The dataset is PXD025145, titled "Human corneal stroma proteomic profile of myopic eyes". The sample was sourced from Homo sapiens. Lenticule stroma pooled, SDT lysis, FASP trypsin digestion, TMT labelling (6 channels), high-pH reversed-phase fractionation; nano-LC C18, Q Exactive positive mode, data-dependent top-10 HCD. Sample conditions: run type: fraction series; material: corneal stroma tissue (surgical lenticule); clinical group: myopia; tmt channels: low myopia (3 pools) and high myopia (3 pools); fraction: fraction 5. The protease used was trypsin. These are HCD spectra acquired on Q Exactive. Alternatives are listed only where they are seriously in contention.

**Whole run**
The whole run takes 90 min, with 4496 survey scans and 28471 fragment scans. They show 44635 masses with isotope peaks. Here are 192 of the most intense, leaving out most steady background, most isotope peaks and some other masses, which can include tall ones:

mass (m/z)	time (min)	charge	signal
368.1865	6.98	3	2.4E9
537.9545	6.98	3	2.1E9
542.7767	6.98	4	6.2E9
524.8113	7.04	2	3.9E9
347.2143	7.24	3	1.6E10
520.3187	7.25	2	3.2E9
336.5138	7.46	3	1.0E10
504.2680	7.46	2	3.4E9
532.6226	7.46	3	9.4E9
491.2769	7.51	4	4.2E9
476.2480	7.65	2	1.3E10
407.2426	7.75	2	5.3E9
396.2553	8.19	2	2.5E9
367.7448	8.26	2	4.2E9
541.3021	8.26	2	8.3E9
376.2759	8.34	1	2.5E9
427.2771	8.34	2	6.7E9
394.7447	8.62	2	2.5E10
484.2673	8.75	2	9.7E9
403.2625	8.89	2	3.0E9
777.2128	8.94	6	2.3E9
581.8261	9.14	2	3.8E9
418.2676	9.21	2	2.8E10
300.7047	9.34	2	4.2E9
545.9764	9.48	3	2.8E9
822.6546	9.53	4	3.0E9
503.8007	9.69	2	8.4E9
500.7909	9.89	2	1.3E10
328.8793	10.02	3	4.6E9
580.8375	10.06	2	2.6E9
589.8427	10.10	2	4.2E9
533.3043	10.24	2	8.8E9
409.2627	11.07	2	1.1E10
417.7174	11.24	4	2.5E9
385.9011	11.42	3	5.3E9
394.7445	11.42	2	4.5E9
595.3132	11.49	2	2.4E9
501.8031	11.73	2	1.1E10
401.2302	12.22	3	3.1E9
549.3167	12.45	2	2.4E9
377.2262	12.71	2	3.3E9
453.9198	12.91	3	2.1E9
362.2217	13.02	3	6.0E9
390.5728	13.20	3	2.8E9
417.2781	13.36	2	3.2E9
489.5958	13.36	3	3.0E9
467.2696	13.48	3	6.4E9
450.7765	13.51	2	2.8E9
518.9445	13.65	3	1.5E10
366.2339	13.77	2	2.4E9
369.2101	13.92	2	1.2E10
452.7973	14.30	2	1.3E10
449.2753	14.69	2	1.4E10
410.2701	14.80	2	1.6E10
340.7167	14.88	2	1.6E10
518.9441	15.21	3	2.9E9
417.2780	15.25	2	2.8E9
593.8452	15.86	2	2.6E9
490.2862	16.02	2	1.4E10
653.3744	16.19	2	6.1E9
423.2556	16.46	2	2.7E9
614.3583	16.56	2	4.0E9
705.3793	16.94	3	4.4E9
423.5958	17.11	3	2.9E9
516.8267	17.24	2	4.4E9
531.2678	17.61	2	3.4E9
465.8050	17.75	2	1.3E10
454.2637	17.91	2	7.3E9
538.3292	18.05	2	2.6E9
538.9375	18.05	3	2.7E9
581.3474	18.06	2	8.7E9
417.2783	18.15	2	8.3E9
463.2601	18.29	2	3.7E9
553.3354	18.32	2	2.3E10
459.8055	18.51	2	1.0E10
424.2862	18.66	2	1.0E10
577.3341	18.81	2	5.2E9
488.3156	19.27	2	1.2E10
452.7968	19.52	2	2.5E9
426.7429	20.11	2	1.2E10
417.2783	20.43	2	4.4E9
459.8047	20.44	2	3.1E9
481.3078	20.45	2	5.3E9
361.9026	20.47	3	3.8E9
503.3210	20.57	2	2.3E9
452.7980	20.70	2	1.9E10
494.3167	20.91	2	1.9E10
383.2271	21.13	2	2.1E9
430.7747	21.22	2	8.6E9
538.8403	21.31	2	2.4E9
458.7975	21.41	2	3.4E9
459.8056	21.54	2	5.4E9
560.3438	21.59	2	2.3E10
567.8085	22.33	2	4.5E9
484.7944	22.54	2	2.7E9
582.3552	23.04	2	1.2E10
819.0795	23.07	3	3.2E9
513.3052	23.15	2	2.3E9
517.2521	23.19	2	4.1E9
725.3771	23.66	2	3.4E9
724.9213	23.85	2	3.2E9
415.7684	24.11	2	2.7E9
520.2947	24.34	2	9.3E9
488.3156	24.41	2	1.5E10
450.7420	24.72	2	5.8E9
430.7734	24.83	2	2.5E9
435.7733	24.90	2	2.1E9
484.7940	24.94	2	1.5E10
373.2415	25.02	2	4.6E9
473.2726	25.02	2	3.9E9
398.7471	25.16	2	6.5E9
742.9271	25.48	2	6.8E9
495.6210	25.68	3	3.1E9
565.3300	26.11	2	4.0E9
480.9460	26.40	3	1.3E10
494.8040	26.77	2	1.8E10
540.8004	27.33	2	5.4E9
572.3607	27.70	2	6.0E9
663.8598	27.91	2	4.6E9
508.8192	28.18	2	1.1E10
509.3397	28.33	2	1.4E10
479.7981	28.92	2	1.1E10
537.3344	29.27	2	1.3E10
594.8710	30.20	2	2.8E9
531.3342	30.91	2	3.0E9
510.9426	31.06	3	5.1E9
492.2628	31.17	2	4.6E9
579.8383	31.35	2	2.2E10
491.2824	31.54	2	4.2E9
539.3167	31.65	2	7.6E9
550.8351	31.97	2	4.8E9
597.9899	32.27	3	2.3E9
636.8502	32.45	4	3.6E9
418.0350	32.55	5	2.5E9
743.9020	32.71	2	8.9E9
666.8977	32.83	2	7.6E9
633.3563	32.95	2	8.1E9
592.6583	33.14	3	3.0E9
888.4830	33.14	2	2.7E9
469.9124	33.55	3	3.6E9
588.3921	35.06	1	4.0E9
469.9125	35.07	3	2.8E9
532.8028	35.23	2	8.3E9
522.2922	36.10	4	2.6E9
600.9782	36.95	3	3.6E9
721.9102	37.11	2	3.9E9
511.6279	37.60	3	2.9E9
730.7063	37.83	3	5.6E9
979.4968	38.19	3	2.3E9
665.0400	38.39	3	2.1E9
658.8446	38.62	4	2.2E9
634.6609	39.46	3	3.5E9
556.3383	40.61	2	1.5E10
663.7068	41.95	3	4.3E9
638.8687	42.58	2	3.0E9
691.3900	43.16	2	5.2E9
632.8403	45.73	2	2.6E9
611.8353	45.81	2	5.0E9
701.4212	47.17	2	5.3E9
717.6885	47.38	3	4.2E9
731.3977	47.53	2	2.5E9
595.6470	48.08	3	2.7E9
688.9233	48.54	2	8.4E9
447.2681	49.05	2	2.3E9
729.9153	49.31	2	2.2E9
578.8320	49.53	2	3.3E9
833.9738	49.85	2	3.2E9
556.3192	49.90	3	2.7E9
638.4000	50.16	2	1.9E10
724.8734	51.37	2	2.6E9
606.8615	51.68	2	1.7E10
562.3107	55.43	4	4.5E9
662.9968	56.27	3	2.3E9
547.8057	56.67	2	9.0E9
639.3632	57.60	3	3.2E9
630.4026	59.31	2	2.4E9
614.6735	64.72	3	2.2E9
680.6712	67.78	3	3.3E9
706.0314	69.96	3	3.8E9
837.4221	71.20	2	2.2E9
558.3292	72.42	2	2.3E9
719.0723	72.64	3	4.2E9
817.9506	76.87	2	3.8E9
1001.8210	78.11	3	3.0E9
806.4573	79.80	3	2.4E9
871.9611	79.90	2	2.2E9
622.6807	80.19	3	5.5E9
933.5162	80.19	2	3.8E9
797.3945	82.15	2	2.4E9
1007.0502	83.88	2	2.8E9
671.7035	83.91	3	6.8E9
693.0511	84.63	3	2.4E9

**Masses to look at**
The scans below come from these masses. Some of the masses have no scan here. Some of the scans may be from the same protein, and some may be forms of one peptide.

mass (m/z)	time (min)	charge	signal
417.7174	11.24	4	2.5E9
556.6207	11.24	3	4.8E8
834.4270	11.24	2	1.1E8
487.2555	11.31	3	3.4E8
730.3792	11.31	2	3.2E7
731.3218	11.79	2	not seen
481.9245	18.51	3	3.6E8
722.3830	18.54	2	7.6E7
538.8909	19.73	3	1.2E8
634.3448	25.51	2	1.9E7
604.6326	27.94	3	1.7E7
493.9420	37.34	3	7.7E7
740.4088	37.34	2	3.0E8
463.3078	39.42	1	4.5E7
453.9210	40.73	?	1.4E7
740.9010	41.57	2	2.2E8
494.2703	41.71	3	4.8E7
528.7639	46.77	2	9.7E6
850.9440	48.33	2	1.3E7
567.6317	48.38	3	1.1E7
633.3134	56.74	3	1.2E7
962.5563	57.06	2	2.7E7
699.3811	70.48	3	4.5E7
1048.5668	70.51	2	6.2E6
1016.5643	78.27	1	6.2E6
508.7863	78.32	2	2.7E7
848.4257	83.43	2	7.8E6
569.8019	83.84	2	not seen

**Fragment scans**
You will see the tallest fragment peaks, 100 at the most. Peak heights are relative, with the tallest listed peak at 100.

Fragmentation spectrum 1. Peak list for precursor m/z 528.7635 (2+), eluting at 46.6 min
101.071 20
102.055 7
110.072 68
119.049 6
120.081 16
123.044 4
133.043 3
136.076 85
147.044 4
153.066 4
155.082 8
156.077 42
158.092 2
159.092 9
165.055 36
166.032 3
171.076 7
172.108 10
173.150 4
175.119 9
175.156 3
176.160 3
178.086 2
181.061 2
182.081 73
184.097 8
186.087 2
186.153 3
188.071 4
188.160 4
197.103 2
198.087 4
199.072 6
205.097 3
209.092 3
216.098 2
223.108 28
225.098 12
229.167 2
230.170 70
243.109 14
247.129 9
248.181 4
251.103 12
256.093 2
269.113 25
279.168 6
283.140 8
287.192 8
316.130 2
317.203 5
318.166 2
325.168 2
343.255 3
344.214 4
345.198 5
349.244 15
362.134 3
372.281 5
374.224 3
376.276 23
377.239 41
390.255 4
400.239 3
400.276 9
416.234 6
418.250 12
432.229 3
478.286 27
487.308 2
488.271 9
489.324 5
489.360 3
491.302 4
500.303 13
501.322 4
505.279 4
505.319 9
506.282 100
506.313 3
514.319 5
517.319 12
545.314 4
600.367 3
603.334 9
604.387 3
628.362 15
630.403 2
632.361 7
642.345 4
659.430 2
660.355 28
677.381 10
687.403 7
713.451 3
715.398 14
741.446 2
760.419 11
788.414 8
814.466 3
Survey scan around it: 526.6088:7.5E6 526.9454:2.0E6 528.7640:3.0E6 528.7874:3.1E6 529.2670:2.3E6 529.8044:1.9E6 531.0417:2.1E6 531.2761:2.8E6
Proposed peptides:
- (tmt)-FEPGQSY (0.98)
Source protein: Collagen alpha-1(VI) chain (COL6A1, P12109)
What each peak is:
* 101.071 = imm. Q
* 102.055 = imm. E
* 120.081 = imm. F
* 136.076 = imm. Y
* 182.081 = y1
* 230.170 = whole tag
* 251.103 = y2-18
* 269.113 = y2
* 283.140 = internal PGQ
* 349.244 = a1
* 377.239 = b1
* 478.286 = a2
* 488.271 = b2-18
* 506.282 = b2
* 603.334 = b3
* 632.361 = a4
* 642.345 = b4-18
* 660.355 = b4
* 760.419 = a5
* 788.414 = b5

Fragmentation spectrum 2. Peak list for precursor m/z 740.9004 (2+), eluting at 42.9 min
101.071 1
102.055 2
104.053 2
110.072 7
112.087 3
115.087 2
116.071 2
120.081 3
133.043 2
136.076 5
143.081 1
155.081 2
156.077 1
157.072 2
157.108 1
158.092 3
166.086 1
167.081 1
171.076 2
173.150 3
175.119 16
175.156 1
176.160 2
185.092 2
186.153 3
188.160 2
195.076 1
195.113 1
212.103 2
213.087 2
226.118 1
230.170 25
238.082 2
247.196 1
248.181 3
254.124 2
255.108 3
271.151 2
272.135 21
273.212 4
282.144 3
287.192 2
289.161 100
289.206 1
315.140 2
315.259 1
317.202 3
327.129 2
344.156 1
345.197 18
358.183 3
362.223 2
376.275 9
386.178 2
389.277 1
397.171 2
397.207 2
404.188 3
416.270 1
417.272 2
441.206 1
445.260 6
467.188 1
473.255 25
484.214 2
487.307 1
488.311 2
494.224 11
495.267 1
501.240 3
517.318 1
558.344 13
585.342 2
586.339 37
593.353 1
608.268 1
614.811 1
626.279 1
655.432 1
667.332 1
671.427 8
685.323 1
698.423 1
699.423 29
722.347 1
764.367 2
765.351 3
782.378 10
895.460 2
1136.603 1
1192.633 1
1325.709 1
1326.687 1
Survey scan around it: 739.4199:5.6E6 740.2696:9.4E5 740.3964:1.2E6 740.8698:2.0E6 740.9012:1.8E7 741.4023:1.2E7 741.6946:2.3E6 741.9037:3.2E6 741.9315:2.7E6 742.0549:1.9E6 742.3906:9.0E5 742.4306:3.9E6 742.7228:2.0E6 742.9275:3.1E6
Proposed peptides:
- (tmt)-DQLLPPSPN(deam)NR (0.99)
Source protein: Collagen alpha-1(VI) chain (COL6A1, P12109)
What each peak is:
* 101.071 = imm. Q
* 112.087 = imm. R-17
* 157.108 = y1-18
* 158.092 = y1-17
* 167.081 = internal PS-18
* 175.119 = y1
* 185.092 = internal PS
* 195.113 = internal PP
* 213.087 = internal PN(deam)
* 230.170 = whole tag
* 271.151 = y2-18
* 272.135 = y2-17
* 282.144 = internal PPS
* 289.161 = y2
* 317.202 = a1
* 327.129 = internal PN(deam)N
* 345.197 = b1
* 386.178 = y3-18
* 397.171 = internal PSPN(deam)
* 404.188 = y3
* 445.260 = a2
* 473.255 = b2
* 484.214 = y4-17
* 494.224 = internal PPSPN(deam)
* 501.240 = y4
* 558.344 = a3
* 586.339 = b3
* 608.268 = internal PPSPN(deam)N
* 671.427 = a4
* 685.323 = y6
* 699.423 = b4
* 764.367 = y7-18
* 765.351 = y7-17
* 782.378 = y7
* 895.460 = y8
* 1136.603 = y10
* 1192.633 = b9

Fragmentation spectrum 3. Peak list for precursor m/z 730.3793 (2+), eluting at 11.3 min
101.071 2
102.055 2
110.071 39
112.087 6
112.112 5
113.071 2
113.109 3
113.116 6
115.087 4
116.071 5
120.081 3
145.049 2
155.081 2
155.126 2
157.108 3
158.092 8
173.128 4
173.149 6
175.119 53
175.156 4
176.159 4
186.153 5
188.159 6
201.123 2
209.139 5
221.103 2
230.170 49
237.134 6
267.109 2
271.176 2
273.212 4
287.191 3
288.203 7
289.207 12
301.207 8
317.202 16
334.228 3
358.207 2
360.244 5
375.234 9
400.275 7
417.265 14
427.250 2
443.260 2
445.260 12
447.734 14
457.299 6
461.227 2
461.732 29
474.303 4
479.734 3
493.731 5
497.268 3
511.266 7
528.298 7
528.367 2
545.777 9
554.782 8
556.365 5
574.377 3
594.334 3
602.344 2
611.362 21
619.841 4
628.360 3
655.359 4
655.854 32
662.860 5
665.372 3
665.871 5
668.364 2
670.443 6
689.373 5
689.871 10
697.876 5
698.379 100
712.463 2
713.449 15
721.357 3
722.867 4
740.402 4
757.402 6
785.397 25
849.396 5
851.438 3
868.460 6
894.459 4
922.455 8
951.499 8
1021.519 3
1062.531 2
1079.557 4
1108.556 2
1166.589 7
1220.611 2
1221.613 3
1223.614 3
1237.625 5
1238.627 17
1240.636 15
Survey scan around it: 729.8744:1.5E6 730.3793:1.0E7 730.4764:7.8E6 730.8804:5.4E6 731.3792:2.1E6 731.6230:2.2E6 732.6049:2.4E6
Proposed peptides:
- (tmt)-SQM(ox)QEHVSLR (0.99)
Source protein: Collagen alpha-1(VI) chain (COL6A1, P12109)
What each peak is:
* 101.071 = imm. Q
* 102.055 = imm. E
* 110.071 = imm. H
* 112.087 = imm. R-17
* 157.108 = y1-18
* 158.092 = y1-17
* 175.119 = y1
* 230.170 = whole tag
* 271.176 = y2-17
* 288.203 = y2
* 289.207 = a1
* 317.202 = b1
* 358.207 = y3-17
* 375.234 = y3
* 417.265 = a2
* 427.250 = b2-18
* 445.260 = b2
* 474.303 = y4
* 493.731 = b6(2+)
* 528.298 = b3-64
* 594.334 = y5-17
* 611.362 = y5
* 698.379 = precursor-64(2+)
* 740.402 = y6
* 785.397 = b5-64
* 849.396 = b5
* 851.438 = y7-17
* 868.460 = y7
* 922.455 = b6-64
* 951.499 = y8-64
* 1021.519 = b7-64
* 1079.557 = y9-64
* 1108.556 = b8-64

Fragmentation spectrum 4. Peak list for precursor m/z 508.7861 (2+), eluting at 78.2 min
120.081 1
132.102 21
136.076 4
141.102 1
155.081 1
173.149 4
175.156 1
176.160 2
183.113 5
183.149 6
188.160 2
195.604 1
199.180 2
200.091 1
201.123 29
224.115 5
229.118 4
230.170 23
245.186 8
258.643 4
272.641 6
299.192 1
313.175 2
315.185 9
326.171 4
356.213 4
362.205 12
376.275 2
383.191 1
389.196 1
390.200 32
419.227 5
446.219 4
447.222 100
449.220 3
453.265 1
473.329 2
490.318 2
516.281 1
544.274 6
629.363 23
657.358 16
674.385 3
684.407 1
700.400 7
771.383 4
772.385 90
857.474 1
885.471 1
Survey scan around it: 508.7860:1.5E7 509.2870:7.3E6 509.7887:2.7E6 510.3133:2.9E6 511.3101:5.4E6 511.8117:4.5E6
Proposed peptides:
- (tmt)-C(cam)GPIDLL (0.98)
Source protein: Collagen alpha-1(VI) chain (COL6A1, P12109)
What each peak is:
* 132.102 = y1
* 155.081 = internal GP
* 201.123 = internal ID-28
* 229.118 = internal ID
* 230.170 = whole tag
* 245.186 = y2
* 326.171 = internal PID
* 362.205 = a1
* 383.191 = internal GPID
* 390.200 = b1
* 419.227 = a2
* 447.222 = b2
* 516.281 = a3
* 544.274 = b3
* 629.363 = a4
* 657.358 = b4
* 772.385 = b5
* 857.474 = a6
* 885.471 = b6

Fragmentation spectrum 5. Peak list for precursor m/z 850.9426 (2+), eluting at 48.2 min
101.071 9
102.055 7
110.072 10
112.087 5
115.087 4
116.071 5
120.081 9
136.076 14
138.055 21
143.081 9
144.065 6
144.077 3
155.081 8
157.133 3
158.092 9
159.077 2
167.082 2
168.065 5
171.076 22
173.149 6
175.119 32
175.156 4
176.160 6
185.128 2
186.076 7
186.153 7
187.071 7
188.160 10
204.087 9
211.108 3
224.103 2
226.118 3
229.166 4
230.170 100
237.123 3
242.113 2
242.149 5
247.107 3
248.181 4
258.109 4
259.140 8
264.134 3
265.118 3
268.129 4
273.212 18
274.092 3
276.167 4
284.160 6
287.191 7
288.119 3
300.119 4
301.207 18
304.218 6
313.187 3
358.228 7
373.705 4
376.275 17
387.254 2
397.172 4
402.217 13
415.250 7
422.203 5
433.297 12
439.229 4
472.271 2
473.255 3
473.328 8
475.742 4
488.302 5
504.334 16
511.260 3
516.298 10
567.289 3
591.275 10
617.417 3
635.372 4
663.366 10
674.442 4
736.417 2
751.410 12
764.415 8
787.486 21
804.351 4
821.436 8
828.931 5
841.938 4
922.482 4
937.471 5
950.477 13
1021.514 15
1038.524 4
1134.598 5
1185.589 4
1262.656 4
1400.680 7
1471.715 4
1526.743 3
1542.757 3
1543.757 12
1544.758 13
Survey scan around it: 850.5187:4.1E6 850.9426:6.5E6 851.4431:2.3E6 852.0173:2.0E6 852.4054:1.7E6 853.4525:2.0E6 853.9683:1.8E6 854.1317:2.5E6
Proposed peptides:
- (tmt)-AGGTFTGEALQYTR (0.99)
Source protein: Collagen alpha-1(VI) chain (COL6A1, P12109)
What each peak is:
* 101.071 = imm. Q
* 102.055 = imm. E
* 112.087 = imm. R-17
* 120.081 = imm. F
* 136.076 = imm. Y
* 158.092 = y1-17
* 175.119 = y1
* 230.170 = whole tag
* 258.109 = internal GEA
* 259.140 = y2-17
* 273.212 = a1
* 276.167 = y2
* 288.119 = internal TGE
* 301.207 = b1
* 313.187 = internal ALQ
* 358.228 = b2
* 387.254 = a3
* 415.250 = b3
* 422.203 = y3-17
* 439.229 = y3
* 488.302 = a4
* 516.298 = b4
* 567.289 = y4
* 635.372 = a5
* 663.366 = b5
* 736.417 = a6
* 751.410 = y6
* 764.415 = b6
* 821.436 = b7
* 841.938 = precursor-18(2+)
* 922.482 = a8
* 937.471 = y8
* 950.477 = b8
* 1021.514 = b9
* 1038.524 = y9
* 1134.598 = b10
* 1185.589 = y10
* 1262.656 = b11
* 1400.680 = y13

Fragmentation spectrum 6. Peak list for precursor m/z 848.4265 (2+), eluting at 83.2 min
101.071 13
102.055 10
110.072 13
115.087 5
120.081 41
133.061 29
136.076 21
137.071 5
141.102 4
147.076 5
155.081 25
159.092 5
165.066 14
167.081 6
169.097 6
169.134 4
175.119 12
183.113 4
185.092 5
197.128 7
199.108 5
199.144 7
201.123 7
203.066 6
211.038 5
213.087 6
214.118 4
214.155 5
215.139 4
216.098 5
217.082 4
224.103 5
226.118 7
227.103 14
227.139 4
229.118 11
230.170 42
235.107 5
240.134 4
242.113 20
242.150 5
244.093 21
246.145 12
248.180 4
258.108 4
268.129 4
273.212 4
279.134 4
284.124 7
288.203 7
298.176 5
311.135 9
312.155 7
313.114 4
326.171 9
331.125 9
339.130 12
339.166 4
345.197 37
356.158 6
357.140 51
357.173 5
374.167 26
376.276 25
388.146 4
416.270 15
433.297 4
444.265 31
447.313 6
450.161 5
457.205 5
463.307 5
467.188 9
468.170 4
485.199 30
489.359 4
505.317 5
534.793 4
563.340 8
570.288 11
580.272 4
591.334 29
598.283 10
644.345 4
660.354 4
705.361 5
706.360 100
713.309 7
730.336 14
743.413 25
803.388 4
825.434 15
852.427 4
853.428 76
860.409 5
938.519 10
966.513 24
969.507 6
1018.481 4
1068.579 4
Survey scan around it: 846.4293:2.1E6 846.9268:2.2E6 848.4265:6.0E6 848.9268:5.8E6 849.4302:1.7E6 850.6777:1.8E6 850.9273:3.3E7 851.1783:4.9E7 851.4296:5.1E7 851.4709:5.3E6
Proposed peptides:
- (tmt)-DVFDFIPGSDQLN (0.99)
Source protein: Collagen alpha-1(VI) chain (COL6A1, P12109)
What each peak is:
* 101.071 = imm. Q
* 120.081 = imm. F
* 133.061 = y1
* 224.103 = internal PGS-18
* 229.118 = y2-17
* 230.170 = whole tag
* 242.113 = internal PGS
* 246.145 = y2
* 313.114 = internal SDQ-18
* 331.125 = internal SDQ
* 345.197 = b1
* 357.140 = internal PGSD
* 357.173 = y3-17
* 388.146 = internal GSDQ
* 416.270 = a2
* 444.265 = b2
* 485.199 = internal PGSDQ
* 563.340 = a3
* 591.334 = b3
* 598.283 = internal PGSDQL
* 706.360 = b4
* 713.309 = y7-17
* 730.336 = y7
* 825.434 = a5
* 853.428 = b5
* 938.519 = a6
* 966.513 = b6

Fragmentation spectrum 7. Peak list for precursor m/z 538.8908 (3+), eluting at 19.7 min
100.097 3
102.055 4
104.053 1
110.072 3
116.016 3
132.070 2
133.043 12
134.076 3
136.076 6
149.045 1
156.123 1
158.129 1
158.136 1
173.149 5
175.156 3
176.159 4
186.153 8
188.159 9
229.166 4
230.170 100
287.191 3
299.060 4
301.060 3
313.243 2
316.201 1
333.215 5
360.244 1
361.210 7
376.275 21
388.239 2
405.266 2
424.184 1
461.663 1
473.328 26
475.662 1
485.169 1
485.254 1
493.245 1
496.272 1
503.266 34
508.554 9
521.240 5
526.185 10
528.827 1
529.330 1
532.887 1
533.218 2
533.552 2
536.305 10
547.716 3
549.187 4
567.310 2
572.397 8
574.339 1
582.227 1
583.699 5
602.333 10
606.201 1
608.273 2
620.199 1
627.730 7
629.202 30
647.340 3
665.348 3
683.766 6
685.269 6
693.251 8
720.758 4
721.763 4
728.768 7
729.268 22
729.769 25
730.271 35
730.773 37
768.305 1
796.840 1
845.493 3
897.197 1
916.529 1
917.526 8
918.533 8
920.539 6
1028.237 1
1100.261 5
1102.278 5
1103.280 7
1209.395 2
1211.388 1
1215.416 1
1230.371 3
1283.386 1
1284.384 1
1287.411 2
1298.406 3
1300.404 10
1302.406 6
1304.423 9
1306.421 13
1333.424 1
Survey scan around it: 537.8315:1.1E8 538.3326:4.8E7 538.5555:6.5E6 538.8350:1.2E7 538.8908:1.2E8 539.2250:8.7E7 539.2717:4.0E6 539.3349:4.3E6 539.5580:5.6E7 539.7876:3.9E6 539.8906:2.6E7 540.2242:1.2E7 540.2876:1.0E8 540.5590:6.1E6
Proposed peptides:
- (tmt)-MC(cam)SC(cam)C(cam)EC(cam)K(tmt) with a sodium ion in place of a proton (+21.982 Da); the site is not settled (0.40)
Source protein: Collagen alpha-1(VI) chain (COL6A1, P12109), if the peptide is right
What each peak is:
* 104.053 = imm. M
* 133.043 = imm. C(cam)
* 230.170 = whole tag
* 333.215 = a1
* 361.210 = b1
* 376.275 = y1
* 424.184 = y4(2+)
* 493.245 = a2
* 521.240 = b2
* 532.887 = precursor-18(3+)
* 533.218 = precursor-17(3+)
* 533.552 = precursor-17(3+) isotope
* 536.305 = y2
* 547.716 = y6(2+)
* 608.273 = b3
* 627.730 = y7(2+)
* 768.305 = b4

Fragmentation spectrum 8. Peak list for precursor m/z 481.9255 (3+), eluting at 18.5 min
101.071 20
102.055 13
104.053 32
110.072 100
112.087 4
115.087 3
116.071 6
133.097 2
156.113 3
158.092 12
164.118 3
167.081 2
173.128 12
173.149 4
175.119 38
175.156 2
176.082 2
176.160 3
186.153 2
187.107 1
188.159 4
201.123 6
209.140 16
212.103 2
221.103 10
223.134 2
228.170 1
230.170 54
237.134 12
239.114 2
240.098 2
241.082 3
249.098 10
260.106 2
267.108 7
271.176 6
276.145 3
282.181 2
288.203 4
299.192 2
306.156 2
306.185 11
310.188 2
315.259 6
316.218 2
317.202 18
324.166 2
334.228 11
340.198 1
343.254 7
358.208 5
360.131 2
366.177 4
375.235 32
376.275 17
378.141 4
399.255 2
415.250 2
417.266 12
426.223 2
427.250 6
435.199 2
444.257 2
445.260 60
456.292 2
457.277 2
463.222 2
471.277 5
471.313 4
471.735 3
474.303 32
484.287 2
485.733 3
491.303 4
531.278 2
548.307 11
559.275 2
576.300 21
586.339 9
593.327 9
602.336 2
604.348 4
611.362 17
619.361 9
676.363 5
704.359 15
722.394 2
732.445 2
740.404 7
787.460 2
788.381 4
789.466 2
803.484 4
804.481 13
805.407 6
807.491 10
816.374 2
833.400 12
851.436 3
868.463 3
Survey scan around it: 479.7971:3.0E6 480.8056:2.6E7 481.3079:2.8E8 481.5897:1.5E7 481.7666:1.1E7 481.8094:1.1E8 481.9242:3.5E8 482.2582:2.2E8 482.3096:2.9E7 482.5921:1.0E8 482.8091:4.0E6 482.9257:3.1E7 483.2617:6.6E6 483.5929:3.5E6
Compared with scan 3, this peptide measures about 15.99 Da lighter. The peaks in common include that scan's b2, y1, y2, y3, y4, y5, y6 and y7. Moved by the same mass, divided by the ion's charge: scan 3's b5 to 833.400, b6(2+) to 485.733.
Proposed peptides:
- (tmt)-SQMQEHVSLR (0.99)
Source protein: Collagen alpha-1(VI) chain (COL6A1, P12109)
What each peak is:
* 101.071 = imm. Q
* 102.055 = imm. E
* 104.053 = imm. M
* 110.072 = imm. H
* 112.087 = imm. R-17
* 158.092 = y1-17
* 173.128 = internal SL-28
* 175.119 = y1
* 187.107 = internal VS
* 201.123 = internal SL
* 209.140 = internal HV-28
* 230.170 = whole tag
* 237.134 = internal HV
* 239.114 = internal EH-28
* 249.098 = internal EH-18
* 260.106 = internal QM
* 267.108 = internal EH
* 271.176 = y2-17
* 288.203 = y2
* 306.156 = internal HVS-18
* 306.185 = y5(2+)
* 317.202 = b1
* 324.166 = internal HVS
* 358.208 = y3-17
* 366.177 = internal EHV
* 375.235 = y3
* 417.266 = a2
* 426.223 = y7-17(2+)
* 427.250 = b2-18
* 445.260 = b2
* 456.292 = y4-18
* 457.277 = y4-17
* 474.303 = y4
* 485.733 = b6(2+)
* 548.307 = a3
* 559.275 = b3-17
* 576.300 = b3
* 611.362 = y5
* 676.363 = a4
* 704.359 = b4
* 722.394 = y6-18
* 740.404 = y6
* 805.407 = a5
* 816.374 = b5-17
* 833.400 = b5
* 851.436 = y7-17
* 868.463 = y7

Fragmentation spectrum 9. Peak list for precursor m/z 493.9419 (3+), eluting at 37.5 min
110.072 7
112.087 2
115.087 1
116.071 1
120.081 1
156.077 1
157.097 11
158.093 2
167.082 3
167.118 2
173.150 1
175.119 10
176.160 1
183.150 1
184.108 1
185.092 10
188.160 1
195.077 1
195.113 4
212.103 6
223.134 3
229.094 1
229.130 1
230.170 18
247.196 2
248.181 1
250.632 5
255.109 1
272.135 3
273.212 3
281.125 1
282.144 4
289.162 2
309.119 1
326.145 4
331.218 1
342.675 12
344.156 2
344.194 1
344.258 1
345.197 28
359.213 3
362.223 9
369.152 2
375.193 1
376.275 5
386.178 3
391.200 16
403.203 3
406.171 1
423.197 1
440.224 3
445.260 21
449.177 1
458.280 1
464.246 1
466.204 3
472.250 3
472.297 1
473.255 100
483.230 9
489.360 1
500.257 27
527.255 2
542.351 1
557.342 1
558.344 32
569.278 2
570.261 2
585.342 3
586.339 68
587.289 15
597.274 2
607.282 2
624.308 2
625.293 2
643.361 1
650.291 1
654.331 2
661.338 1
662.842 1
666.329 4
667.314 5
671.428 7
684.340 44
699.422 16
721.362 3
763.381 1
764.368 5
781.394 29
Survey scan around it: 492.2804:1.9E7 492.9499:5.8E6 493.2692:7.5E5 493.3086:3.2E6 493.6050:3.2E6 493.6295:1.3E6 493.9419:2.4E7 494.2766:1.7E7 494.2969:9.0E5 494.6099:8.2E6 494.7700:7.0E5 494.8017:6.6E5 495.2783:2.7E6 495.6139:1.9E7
Against scan 2, this peptide measures about 0.98 Da lighter. The peaks in common include that scan's b1, b2, b3, b4, y1 and y2. Moved by the same mass: scan 2's y3 to 403.203, y4 to 500.257, y6 to 684.340, y7 to 781.394.
Proposed peptides:
- (tmt)-DQLLPPSPNNR (0.99)
Source protein: Collagen alpha-1(VI) chain (COL6A1, P12109)
What each peak is:
* 112.087 = imm. R-17
* 157.097 = internal PS-28
* 158.093 = y1-17
* 167.082 = internal PS-18
* 167.118 = internal PP-28
* 175.119 = y1
* 184.108 = internal PN-28
* 185.092 = internal PS
* 195.113 = internal PP
* 212.103 = internal PN
* 229.094 = internal NN
* 230.170 = whole tag
* 250.632 = y4(2+)
* 272.135 = y2-17
* 282.144 = internal PPS
* 289.162 = y2
* 326.145 = internal PNN
* 342.675 = y6(2+)
* 345.197 = b1
* 386.178 = y3-17
* 391.200 = y7(2+)
* 403.203 = y3
* 445.260 = a2
* 473.255 = b2
* 483.230 = y4-17
* 500.257 = y4
* 558.344 = a3
* 569.278 = y5-18
* 570.261 = y5-17
* 586.339 = b3
* 587.289 = y5
* 607.282 = internal PPSPNN
* 666.329 = y6-18
* 667.314 = y6-17
* 671.428 = a4
* 684.340 = y6
* 699.422 = b4
* 763.381 = y7-18
* 764.368 = y7-17
* 781.394 = y7

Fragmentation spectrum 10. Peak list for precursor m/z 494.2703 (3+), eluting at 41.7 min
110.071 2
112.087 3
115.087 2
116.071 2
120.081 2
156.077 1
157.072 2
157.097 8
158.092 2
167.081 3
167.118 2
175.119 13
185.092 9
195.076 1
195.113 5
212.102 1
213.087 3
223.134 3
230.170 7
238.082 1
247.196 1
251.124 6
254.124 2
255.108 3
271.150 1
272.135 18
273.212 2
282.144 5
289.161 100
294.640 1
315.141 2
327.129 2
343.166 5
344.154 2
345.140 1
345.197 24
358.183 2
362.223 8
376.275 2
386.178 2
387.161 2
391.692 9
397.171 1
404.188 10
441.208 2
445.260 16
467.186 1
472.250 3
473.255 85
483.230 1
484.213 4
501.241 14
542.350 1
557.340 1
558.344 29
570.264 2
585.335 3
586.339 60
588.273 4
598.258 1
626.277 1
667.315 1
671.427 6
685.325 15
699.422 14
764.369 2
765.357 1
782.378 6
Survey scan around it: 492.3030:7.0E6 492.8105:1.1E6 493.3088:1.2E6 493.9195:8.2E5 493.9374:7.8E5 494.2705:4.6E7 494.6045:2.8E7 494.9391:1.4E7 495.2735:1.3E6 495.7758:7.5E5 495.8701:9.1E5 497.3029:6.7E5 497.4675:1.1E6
The same neutral mass as scan 2, at another charge. Shared peaks include that scan's b3, b4, y1, y2, y3, y4, y6 and y7.
Proposed peptides:
- (tmt)-DQLLPPSPN(deam)NR (0.99)
Source protein: Collagen alpha-1(VI) chain (COL6A1, P12109)
What each peak is:
* 112.087 = imm. R-17
* 157.097 = internal PS-28
* 158.092 = y1-17
* 167.081 = internal PS-18
* 167.118 = internal PP-28
* 175.119 = y1
* 185.092 = internal PS
* 195.113 = internal PP
* 213.087 = internal PN(deam)
* 230.170 = whole tag
* 251.124 = y4(2+)
* 271.150 = y2-18
* 272.135 = y2-17
* 282.144 = internal PPS
* 289.161 = y2
* 294.640 = y5(2+)
* 327.129 = internal PN(deam)N
* 343.166 = y6(2+)
* 345.197 = b1
* 386.178 = y3-18
* 387.161 = y3-17
* 391.692 = y7(2+)
* 397.171 = internal PSPN(deam)
* 404.188 = y3
* 445.260 = a2
* 473.255 = b2
* 483.230 = y4-18
* 484.213 = y4-17
* 501.241 = y4
* 558.344 = a3
* 570.264 = y5-18
* 586.339 = b3
* 588.273 = y5
* 667.315 = y6-18
* 671.427 = a4
* 685.325 = y6
* 699.422 = b4
* 764.369 = y7-18
* 765.357 = y7-17
* 782.378 = y7

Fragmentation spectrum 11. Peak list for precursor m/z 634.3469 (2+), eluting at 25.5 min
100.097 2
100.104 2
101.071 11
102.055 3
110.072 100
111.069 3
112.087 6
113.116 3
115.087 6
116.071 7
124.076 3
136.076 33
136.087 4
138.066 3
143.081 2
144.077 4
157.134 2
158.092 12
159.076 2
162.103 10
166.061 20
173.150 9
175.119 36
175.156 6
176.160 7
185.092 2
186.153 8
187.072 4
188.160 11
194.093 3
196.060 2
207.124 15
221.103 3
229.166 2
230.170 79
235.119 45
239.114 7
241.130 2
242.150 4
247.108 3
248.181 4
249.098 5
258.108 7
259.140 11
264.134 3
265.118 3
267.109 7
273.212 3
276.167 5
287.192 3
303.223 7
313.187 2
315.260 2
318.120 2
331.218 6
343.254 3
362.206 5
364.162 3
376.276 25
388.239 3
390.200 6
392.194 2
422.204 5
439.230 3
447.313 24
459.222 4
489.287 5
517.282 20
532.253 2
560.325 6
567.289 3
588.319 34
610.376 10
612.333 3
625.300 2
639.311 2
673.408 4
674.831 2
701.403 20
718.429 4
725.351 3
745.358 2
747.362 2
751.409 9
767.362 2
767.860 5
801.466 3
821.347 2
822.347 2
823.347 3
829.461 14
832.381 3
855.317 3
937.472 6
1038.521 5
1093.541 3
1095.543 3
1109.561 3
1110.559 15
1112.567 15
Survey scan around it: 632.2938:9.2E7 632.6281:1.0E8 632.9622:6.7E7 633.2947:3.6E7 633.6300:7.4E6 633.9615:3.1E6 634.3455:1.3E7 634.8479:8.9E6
Against scan 5, this peptide measures about 433.19 Da lighter. Shared peaks include that scan's y1, y2, y3, y4, y6 and y8. Shifted by that mass: scan 5's b6 to 331.218 (b1 here), b7 to 388.239 (b2 here), b8 to 517.282 (b3 here), b9 to 588.319 (b4 here), b10 to 701.403 (b5 here).
Proposed peptides:
- (tmt)-TGEALQYTR (0.99)
Source protein: Collagen alpha-1(VI) chain (COL6A1, P12109)
What each peak is:
* 101.071 = imm. Q
* 102.055 = imm. E
* 112.087 = imm. R-17
* 136.076 = imm. Y
* 158.092 = y1-17
* 175.119 = y1
* 230.170 = whole tag
* 258.108 = internal GEA
* 259.140 = y2-17
* 276.167 = y2
* 303.223 = a1
* 313.187 = internal ALQ
* 331.218 = b1
* 388.239 = b2
* 422.204 = y3-17
* 439.230 = y3
* 489.287 = a3
* 517.282 = b3
* 560.325 = a4
* 567.289 = y4
* 588.319 = b4
* 673.408 = a5
* 701.403 = b5
* 751.409 = y6
* 801.466 = a6
* 829.461 = b6
* 937.472 = y8

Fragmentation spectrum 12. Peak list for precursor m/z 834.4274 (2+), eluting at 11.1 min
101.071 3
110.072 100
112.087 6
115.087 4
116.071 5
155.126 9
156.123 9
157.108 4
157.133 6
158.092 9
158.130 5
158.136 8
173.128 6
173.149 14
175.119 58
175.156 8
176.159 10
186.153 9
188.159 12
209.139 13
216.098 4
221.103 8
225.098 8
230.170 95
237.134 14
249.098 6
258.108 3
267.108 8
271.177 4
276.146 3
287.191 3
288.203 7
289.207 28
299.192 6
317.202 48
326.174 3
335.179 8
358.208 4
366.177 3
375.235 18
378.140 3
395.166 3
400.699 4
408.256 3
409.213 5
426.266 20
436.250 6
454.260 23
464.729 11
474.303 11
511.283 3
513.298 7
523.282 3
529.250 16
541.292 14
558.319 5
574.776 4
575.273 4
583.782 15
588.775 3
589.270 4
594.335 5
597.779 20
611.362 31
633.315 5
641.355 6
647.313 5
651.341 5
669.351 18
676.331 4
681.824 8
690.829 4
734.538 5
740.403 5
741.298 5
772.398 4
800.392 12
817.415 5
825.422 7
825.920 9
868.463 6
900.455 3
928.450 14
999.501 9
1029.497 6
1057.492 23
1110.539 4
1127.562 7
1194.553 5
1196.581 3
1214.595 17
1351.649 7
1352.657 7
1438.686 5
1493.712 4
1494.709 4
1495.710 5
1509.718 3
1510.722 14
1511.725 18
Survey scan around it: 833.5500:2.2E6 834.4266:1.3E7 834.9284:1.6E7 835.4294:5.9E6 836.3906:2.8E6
Relative to scan 8, the neutral mass is about 224.09 Da heavier. The peaks in common include scan 8's b1, y1, y2, y3, y4, y5, y6 and y7. Shifted by that mass, divided by the ion's charge: scan 8's b2 to 669.351 (b4 here), b3 to 800.392 (b5 here), b4 to 928.450 (b6 here), b5 to 1057.492 (b7 here), b6(2+) to 597.779 (b8(2+) here).
Proposed peptides:
- (tmt)-SHSQMQEHVSLR (0.99)
Source protein: Collagen alpha-1(VI) chain (COL6A1, P12109)
What each peak is:
* 101.071 = imm. Q
* 110.072 = imm. H
* 112.087 = imm. R-17
* 157.108 = y1-18
* 158.092 = y1-17
* 175.119 = y1
* 209.139 = internal HV-28
* 216.098 = internal SQ
* 225.098 = internal HS
* 230.170 = whole tag
* 237.134 = internal HV
* 249.098 = internal EH-18
* 258.108 = internal QE
* 267.108 = internal EH
* 271.177 = y2-17
* 288.203 = y2
* 289.207 = a1
* 317.202 = b1
* 358.208 = y3-17
* 366.177 = internal EHV
* 375.235 = y3
* 395.166 = internal QEH
* 426.266 = a2
* 436.250 = b2-18
* 454.260 = b2
* 464.729 = b6(2+)
* 474.303 = y4
* 513.298 = a3
* 523.282 = b3-18
* 529.250 = b7(2+)
* 541.292 = b3
* 588.775 = b8-18(2+)
* 589.270 = b8-17(2+)
* 594.335 = y5-17
* 597.779 = b8(2+)
* 611.362 = y5
* 641.355 = a4
* 647.313 = b9(2+)
* 651.341 = b4-18
* 669.351 = b4
* 676.331 = y11(2+)
* 681.824 = b10-18(2+)
* 690.829 = b10(2+)
* 740.403 = y6
* 772.398 = a5
* 800.392 = b5
* 825.422 = precursor-18(2+)
* 825.920 = precursor-17(2+)
* 868.463 = y7
* 900.455 = a6
* 928.450 = b6
* 999.501 = y8
* 1029.497 = a7
* 1057.492 = b7
* 1110.539 = y9-17
* 1127.562 = y9
* 1194.553 = b8
* 1196.581 = y10-18
* 1214.595 = y10
* 1351.649 = y11
* 1352.657 = y11 isotope

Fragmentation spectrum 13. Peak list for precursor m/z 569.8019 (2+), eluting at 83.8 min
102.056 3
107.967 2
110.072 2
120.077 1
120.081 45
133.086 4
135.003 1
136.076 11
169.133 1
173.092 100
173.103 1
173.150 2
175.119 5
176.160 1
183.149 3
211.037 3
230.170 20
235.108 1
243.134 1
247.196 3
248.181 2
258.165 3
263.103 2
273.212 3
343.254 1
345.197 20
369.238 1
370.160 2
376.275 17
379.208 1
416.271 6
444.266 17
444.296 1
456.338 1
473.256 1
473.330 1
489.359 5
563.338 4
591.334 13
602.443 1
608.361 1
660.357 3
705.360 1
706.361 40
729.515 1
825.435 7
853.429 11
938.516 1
Against scan 6, the neutral mass is about 557.25 Da lighter. The peaks in common include scan 6's b1, b2, b3, b4 and b5. Moved by the same mass: that scan's y7 to 173.092 (y2 here).
Proposed peptides:
- (tmt)-DVFDFIPG (0.98)
Source protein: Collagen alpha-1(VI) chain (COL6A1, P12109)
What each peak is:
* 120.081 = imm. F
* 173.092 = y2
* 230.170 = whole tag
* 235.108 = internal FD-28
* 263.103 = internal FD
* 345.197 = b1
* 416.271 = a2
* 444.266 = b2
* 563.338 = a3
* 591.334 = b3
* 706.361 = b4
* 825.435 = a5
* 853.429 = b5

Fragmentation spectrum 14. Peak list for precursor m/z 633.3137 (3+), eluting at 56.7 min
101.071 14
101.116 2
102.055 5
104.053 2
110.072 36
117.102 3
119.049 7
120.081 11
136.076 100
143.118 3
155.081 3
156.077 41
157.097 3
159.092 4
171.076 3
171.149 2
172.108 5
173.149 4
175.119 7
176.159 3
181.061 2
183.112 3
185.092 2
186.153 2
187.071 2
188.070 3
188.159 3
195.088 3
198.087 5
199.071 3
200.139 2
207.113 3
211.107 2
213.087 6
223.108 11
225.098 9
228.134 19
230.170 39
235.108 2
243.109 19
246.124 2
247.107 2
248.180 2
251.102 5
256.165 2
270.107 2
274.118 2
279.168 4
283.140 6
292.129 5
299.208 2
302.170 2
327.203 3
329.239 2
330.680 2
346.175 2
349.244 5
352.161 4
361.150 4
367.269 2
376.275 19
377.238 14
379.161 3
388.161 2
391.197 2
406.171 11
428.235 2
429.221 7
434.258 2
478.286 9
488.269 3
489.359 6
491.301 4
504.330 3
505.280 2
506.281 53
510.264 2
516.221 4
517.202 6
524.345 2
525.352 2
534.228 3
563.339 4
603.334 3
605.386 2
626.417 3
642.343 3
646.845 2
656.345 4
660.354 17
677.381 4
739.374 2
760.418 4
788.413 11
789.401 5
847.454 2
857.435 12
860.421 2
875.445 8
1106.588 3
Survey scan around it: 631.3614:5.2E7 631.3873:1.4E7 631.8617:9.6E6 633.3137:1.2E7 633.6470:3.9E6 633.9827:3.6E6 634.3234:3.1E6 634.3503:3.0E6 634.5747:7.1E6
Relative to scan 1, this peptide measures about 841.41 Da heavier. Recurring here: that scan's b1, b2, b3, b4 and b5.
Proposed peptides:
- (tmt)-FEPGQSYAGVVQYSH (0.99)
Source protein: Collagen alpha-1(VI) chain (COL6A1, P12109)
What each peak is:
* 101.071 = imm. Q
* 102.055 = imm. E
* 110.072 = imm. H
* 120.081 = imm. F
* 136.076 = imm. Y
* 155.081 = internal PG
* 156.077 = y1
* 157.097 = internal GV
* 200.139 = internal VQ-28
* 207.113 = internal YA-28
* 223.108 = internal SY-28
* 225.098 = y2-18
* 228.134 = internal VQ
* 230.170 = whole tag
* 235.108 = internal YA
* 243.109 = y2
* 251.102 = internal SY
* 256.165 = internal GVV
* 283.140 = internal PGQ
* 292.129 = internal QY
* 327.203 = internal VVQ
* 349.244 = a1
* 361.150 = internal QSY-18
* 377.238 = b1
* 379.161 = internal QSY
* 388.161 = y3-18
* 391.197 = internal VQY
* 406.171 = y3
* 478.286 = a2
* 488.269 = b2-18
* 506.281 = b2
* 516.221 = y4-18
* 517.202 = y4-17
* 534.228 = y4
* 603.334 = b3
* 642.343 = b4-18
* 660.354 = b4
* 760.418 = a5
* 788.413 = b5
* 847.454 = a6
* 857.435 = b6-18
* 860.421 = y8
* 875.445 = b6

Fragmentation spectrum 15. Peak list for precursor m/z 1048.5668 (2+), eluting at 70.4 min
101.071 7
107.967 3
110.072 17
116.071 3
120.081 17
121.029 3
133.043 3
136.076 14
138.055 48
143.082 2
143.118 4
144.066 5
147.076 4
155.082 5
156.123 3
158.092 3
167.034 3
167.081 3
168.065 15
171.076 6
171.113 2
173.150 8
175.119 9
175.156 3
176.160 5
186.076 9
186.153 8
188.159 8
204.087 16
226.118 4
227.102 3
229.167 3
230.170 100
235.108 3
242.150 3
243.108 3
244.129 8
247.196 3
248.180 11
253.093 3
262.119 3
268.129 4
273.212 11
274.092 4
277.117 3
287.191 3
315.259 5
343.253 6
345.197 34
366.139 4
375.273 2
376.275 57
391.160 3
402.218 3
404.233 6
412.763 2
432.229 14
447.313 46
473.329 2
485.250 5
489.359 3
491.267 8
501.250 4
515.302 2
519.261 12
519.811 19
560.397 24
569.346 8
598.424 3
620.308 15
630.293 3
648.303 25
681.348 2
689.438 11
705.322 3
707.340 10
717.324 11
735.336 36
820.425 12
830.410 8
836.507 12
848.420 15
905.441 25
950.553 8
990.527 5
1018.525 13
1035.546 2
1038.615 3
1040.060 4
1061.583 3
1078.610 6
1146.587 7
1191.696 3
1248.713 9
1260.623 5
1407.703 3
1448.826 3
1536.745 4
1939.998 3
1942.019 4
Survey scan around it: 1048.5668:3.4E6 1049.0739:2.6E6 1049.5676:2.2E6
Proposed peptides:
- (tmt)-DSSESIGLQNFEIAK(tmt) (0.99)
Source protein: Collagen alpha-1(VI) chain (COL6A1, P12109)
What each peak is:
* 101.071 = imm. Q
* 120.081 = imm. F
* 143.118 = internal IG-28
* 171.113 = internal IG
* 230.170 = whole tag
* 242.150 = internal LQ
* 243.108 = internal QN
* 262.119 = internal NF
* 277.117 = internal FE
* 345.197 = b1
* 376.275 = y1
* 391.160 = internal NFE
* 404.233 = a2
* 432.229 = b2
* 447.313 = y2
* 491.267 = a3
* 501.250 = b3-18
* 519.261 = b3
* 560.397 = y3
* 620.308 = a4
* 630.293 = b4-18
* 648.303 = b4
* 689.438 = y4
* 707.340 = a5
* 717.324 = b5-18
* 735.336 = b5
* 820.425 = a6
* 830.410 = b6-18
* 836.507 = y5
* 848.420 = b6
* 905.441 = b7
* 950.553 = y6
* 990.527 = a8
* 1018.525 = b8
* 1040.060 = precursor-17(2+)
* 1061.583 = y7-17
* 1078.610 = y7
* 1146.587 = b9
* 1191.696 = y8
* 1248.713 = y9
* 1260.623 = b10
* 1407.703 = b11
* 1448.826 = y11
* 1536.745 = b12

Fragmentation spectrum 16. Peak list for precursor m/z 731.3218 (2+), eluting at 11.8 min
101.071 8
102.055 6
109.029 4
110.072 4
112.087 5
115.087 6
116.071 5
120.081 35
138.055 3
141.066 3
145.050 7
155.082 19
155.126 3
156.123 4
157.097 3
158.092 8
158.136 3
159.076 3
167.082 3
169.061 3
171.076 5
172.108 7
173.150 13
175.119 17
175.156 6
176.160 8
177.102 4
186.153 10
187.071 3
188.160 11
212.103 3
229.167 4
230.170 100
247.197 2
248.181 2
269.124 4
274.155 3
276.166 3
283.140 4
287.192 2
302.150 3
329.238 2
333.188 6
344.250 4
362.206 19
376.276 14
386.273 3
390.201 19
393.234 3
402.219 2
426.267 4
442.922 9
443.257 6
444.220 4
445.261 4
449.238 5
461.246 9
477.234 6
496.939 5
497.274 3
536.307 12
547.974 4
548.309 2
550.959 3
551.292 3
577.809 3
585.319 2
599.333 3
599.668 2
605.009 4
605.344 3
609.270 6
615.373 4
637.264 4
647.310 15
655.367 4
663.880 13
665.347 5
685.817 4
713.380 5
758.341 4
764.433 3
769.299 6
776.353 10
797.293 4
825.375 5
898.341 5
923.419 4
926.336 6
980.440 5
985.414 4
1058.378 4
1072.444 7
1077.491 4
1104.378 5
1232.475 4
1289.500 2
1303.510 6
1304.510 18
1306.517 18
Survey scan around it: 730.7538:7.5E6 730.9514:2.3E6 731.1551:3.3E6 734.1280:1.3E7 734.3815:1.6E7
Proposed peptides:
- (tmt)-C(cam)SC(cam)C(cam)EC(cam)K(tmt) (0.99)
Source protein: Collagen alpha-1(VI) chain (COL6A1, P12109)
What each peak is:
* 102.055 = imm. E
* 230.170 = whole tag
* 362.206 = a1
* 376.276 = y1
* 390.201 = b1
* 449.238 = a2
* 477.234 = b2
* 536.307 = y2
* 609.270 = a3
* 637.264 = b3
* 665.347 = y3
* 769.299 = a4
* 797.293 = b4
* 825.375 = y4
* 898.341 = a5
* 926.336 = b5
* 985.414 = y5
* 1072.444 = y6

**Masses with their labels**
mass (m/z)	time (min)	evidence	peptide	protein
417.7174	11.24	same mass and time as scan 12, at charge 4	(tmt)-SHSQMQEHVSLR	COL6A1
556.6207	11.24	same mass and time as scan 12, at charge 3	(tmt)-SHSQMQEHVSLR	COL6A1
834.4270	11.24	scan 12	(tmt)-SHSQMQEHVSLR	COL6A1
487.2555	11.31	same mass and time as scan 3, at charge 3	(tmt)-SQM(ox)QEHVSLR	COL6A1
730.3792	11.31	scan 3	(tmt)-SQM(ox)QEHVSLR	COL6A1
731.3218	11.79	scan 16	(tmt)-C(cam)SC(cam)C(cam)EC(cam)K(tmt)	COL6A1
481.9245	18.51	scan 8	(tmt)-SQMQEHVSLR	COL6A1
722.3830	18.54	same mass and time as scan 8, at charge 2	(tmt)-SQMQEHVSLR	COL6A1
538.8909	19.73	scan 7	(tmt)-MC(cam)SC(cam)C(cam)EC(cam)K(tmt) + a sodium ion in place of a proton (+21.982 Da) (site open) (only a guess)	COL6A1, if the peptide is right
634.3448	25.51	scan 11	(tmt)-TGEALQYTR	COL6A1
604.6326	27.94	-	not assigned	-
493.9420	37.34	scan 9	(tmt)-DQLLPPSPNNR	COL6A1
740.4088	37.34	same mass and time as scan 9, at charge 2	(tmt)-DQLLPPSPNNR	COL6A1
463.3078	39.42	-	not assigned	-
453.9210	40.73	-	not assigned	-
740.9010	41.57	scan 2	(tmt)-DQLLPPSPN(deam)NR	COL6A1
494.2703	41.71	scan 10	(tmt)-DQLLPPSPN(deam)NR	COL6A1
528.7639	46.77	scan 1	(tmt)-FEPGQSY	COL6A1
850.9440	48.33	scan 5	(tmt)-AGGTFTGEALQYTR	COL6A1
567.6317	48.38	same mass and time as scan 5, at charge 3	(tmt)-AGGTFTGEALQYTR	COL6A1
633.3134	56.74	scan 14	(tmt)-FEPGQSYAGVVQYSH	COL6A1
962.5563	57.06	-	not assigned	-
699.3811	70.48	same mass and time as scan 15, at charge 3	(tmt)-DSSESIGLQNFEIAK(tmt)	COL6A1
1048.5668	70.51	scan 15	(tmt)-DSSESIGLQNFEIAK(tmt)	COL6A1
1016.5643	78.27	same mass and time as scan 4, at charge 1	(tmt)-C(cam)GPIDLL	COL6A1
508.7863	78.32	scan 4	(tmt)-C(cam)GPIDLL	COL6A1
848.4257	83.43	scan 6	(tmt)-DVFDFIPGSDQLN	COL6A1
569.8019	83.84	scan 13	(tmt)-DVFDFIPG	COL6A1

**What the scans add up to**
- Scans 1, 2, 3, 4, 5, 6, 8, 9, 10, 11, 12, 13, 14, 15 and 16: 12 peptides of Collagen alpha-1(VI) chain (COL6A1, P12109). These scans cover residues 604-617, 621-635, 653-677, 698-722 and 758-770 of its 1028 residues. Scan 7 may belong here too.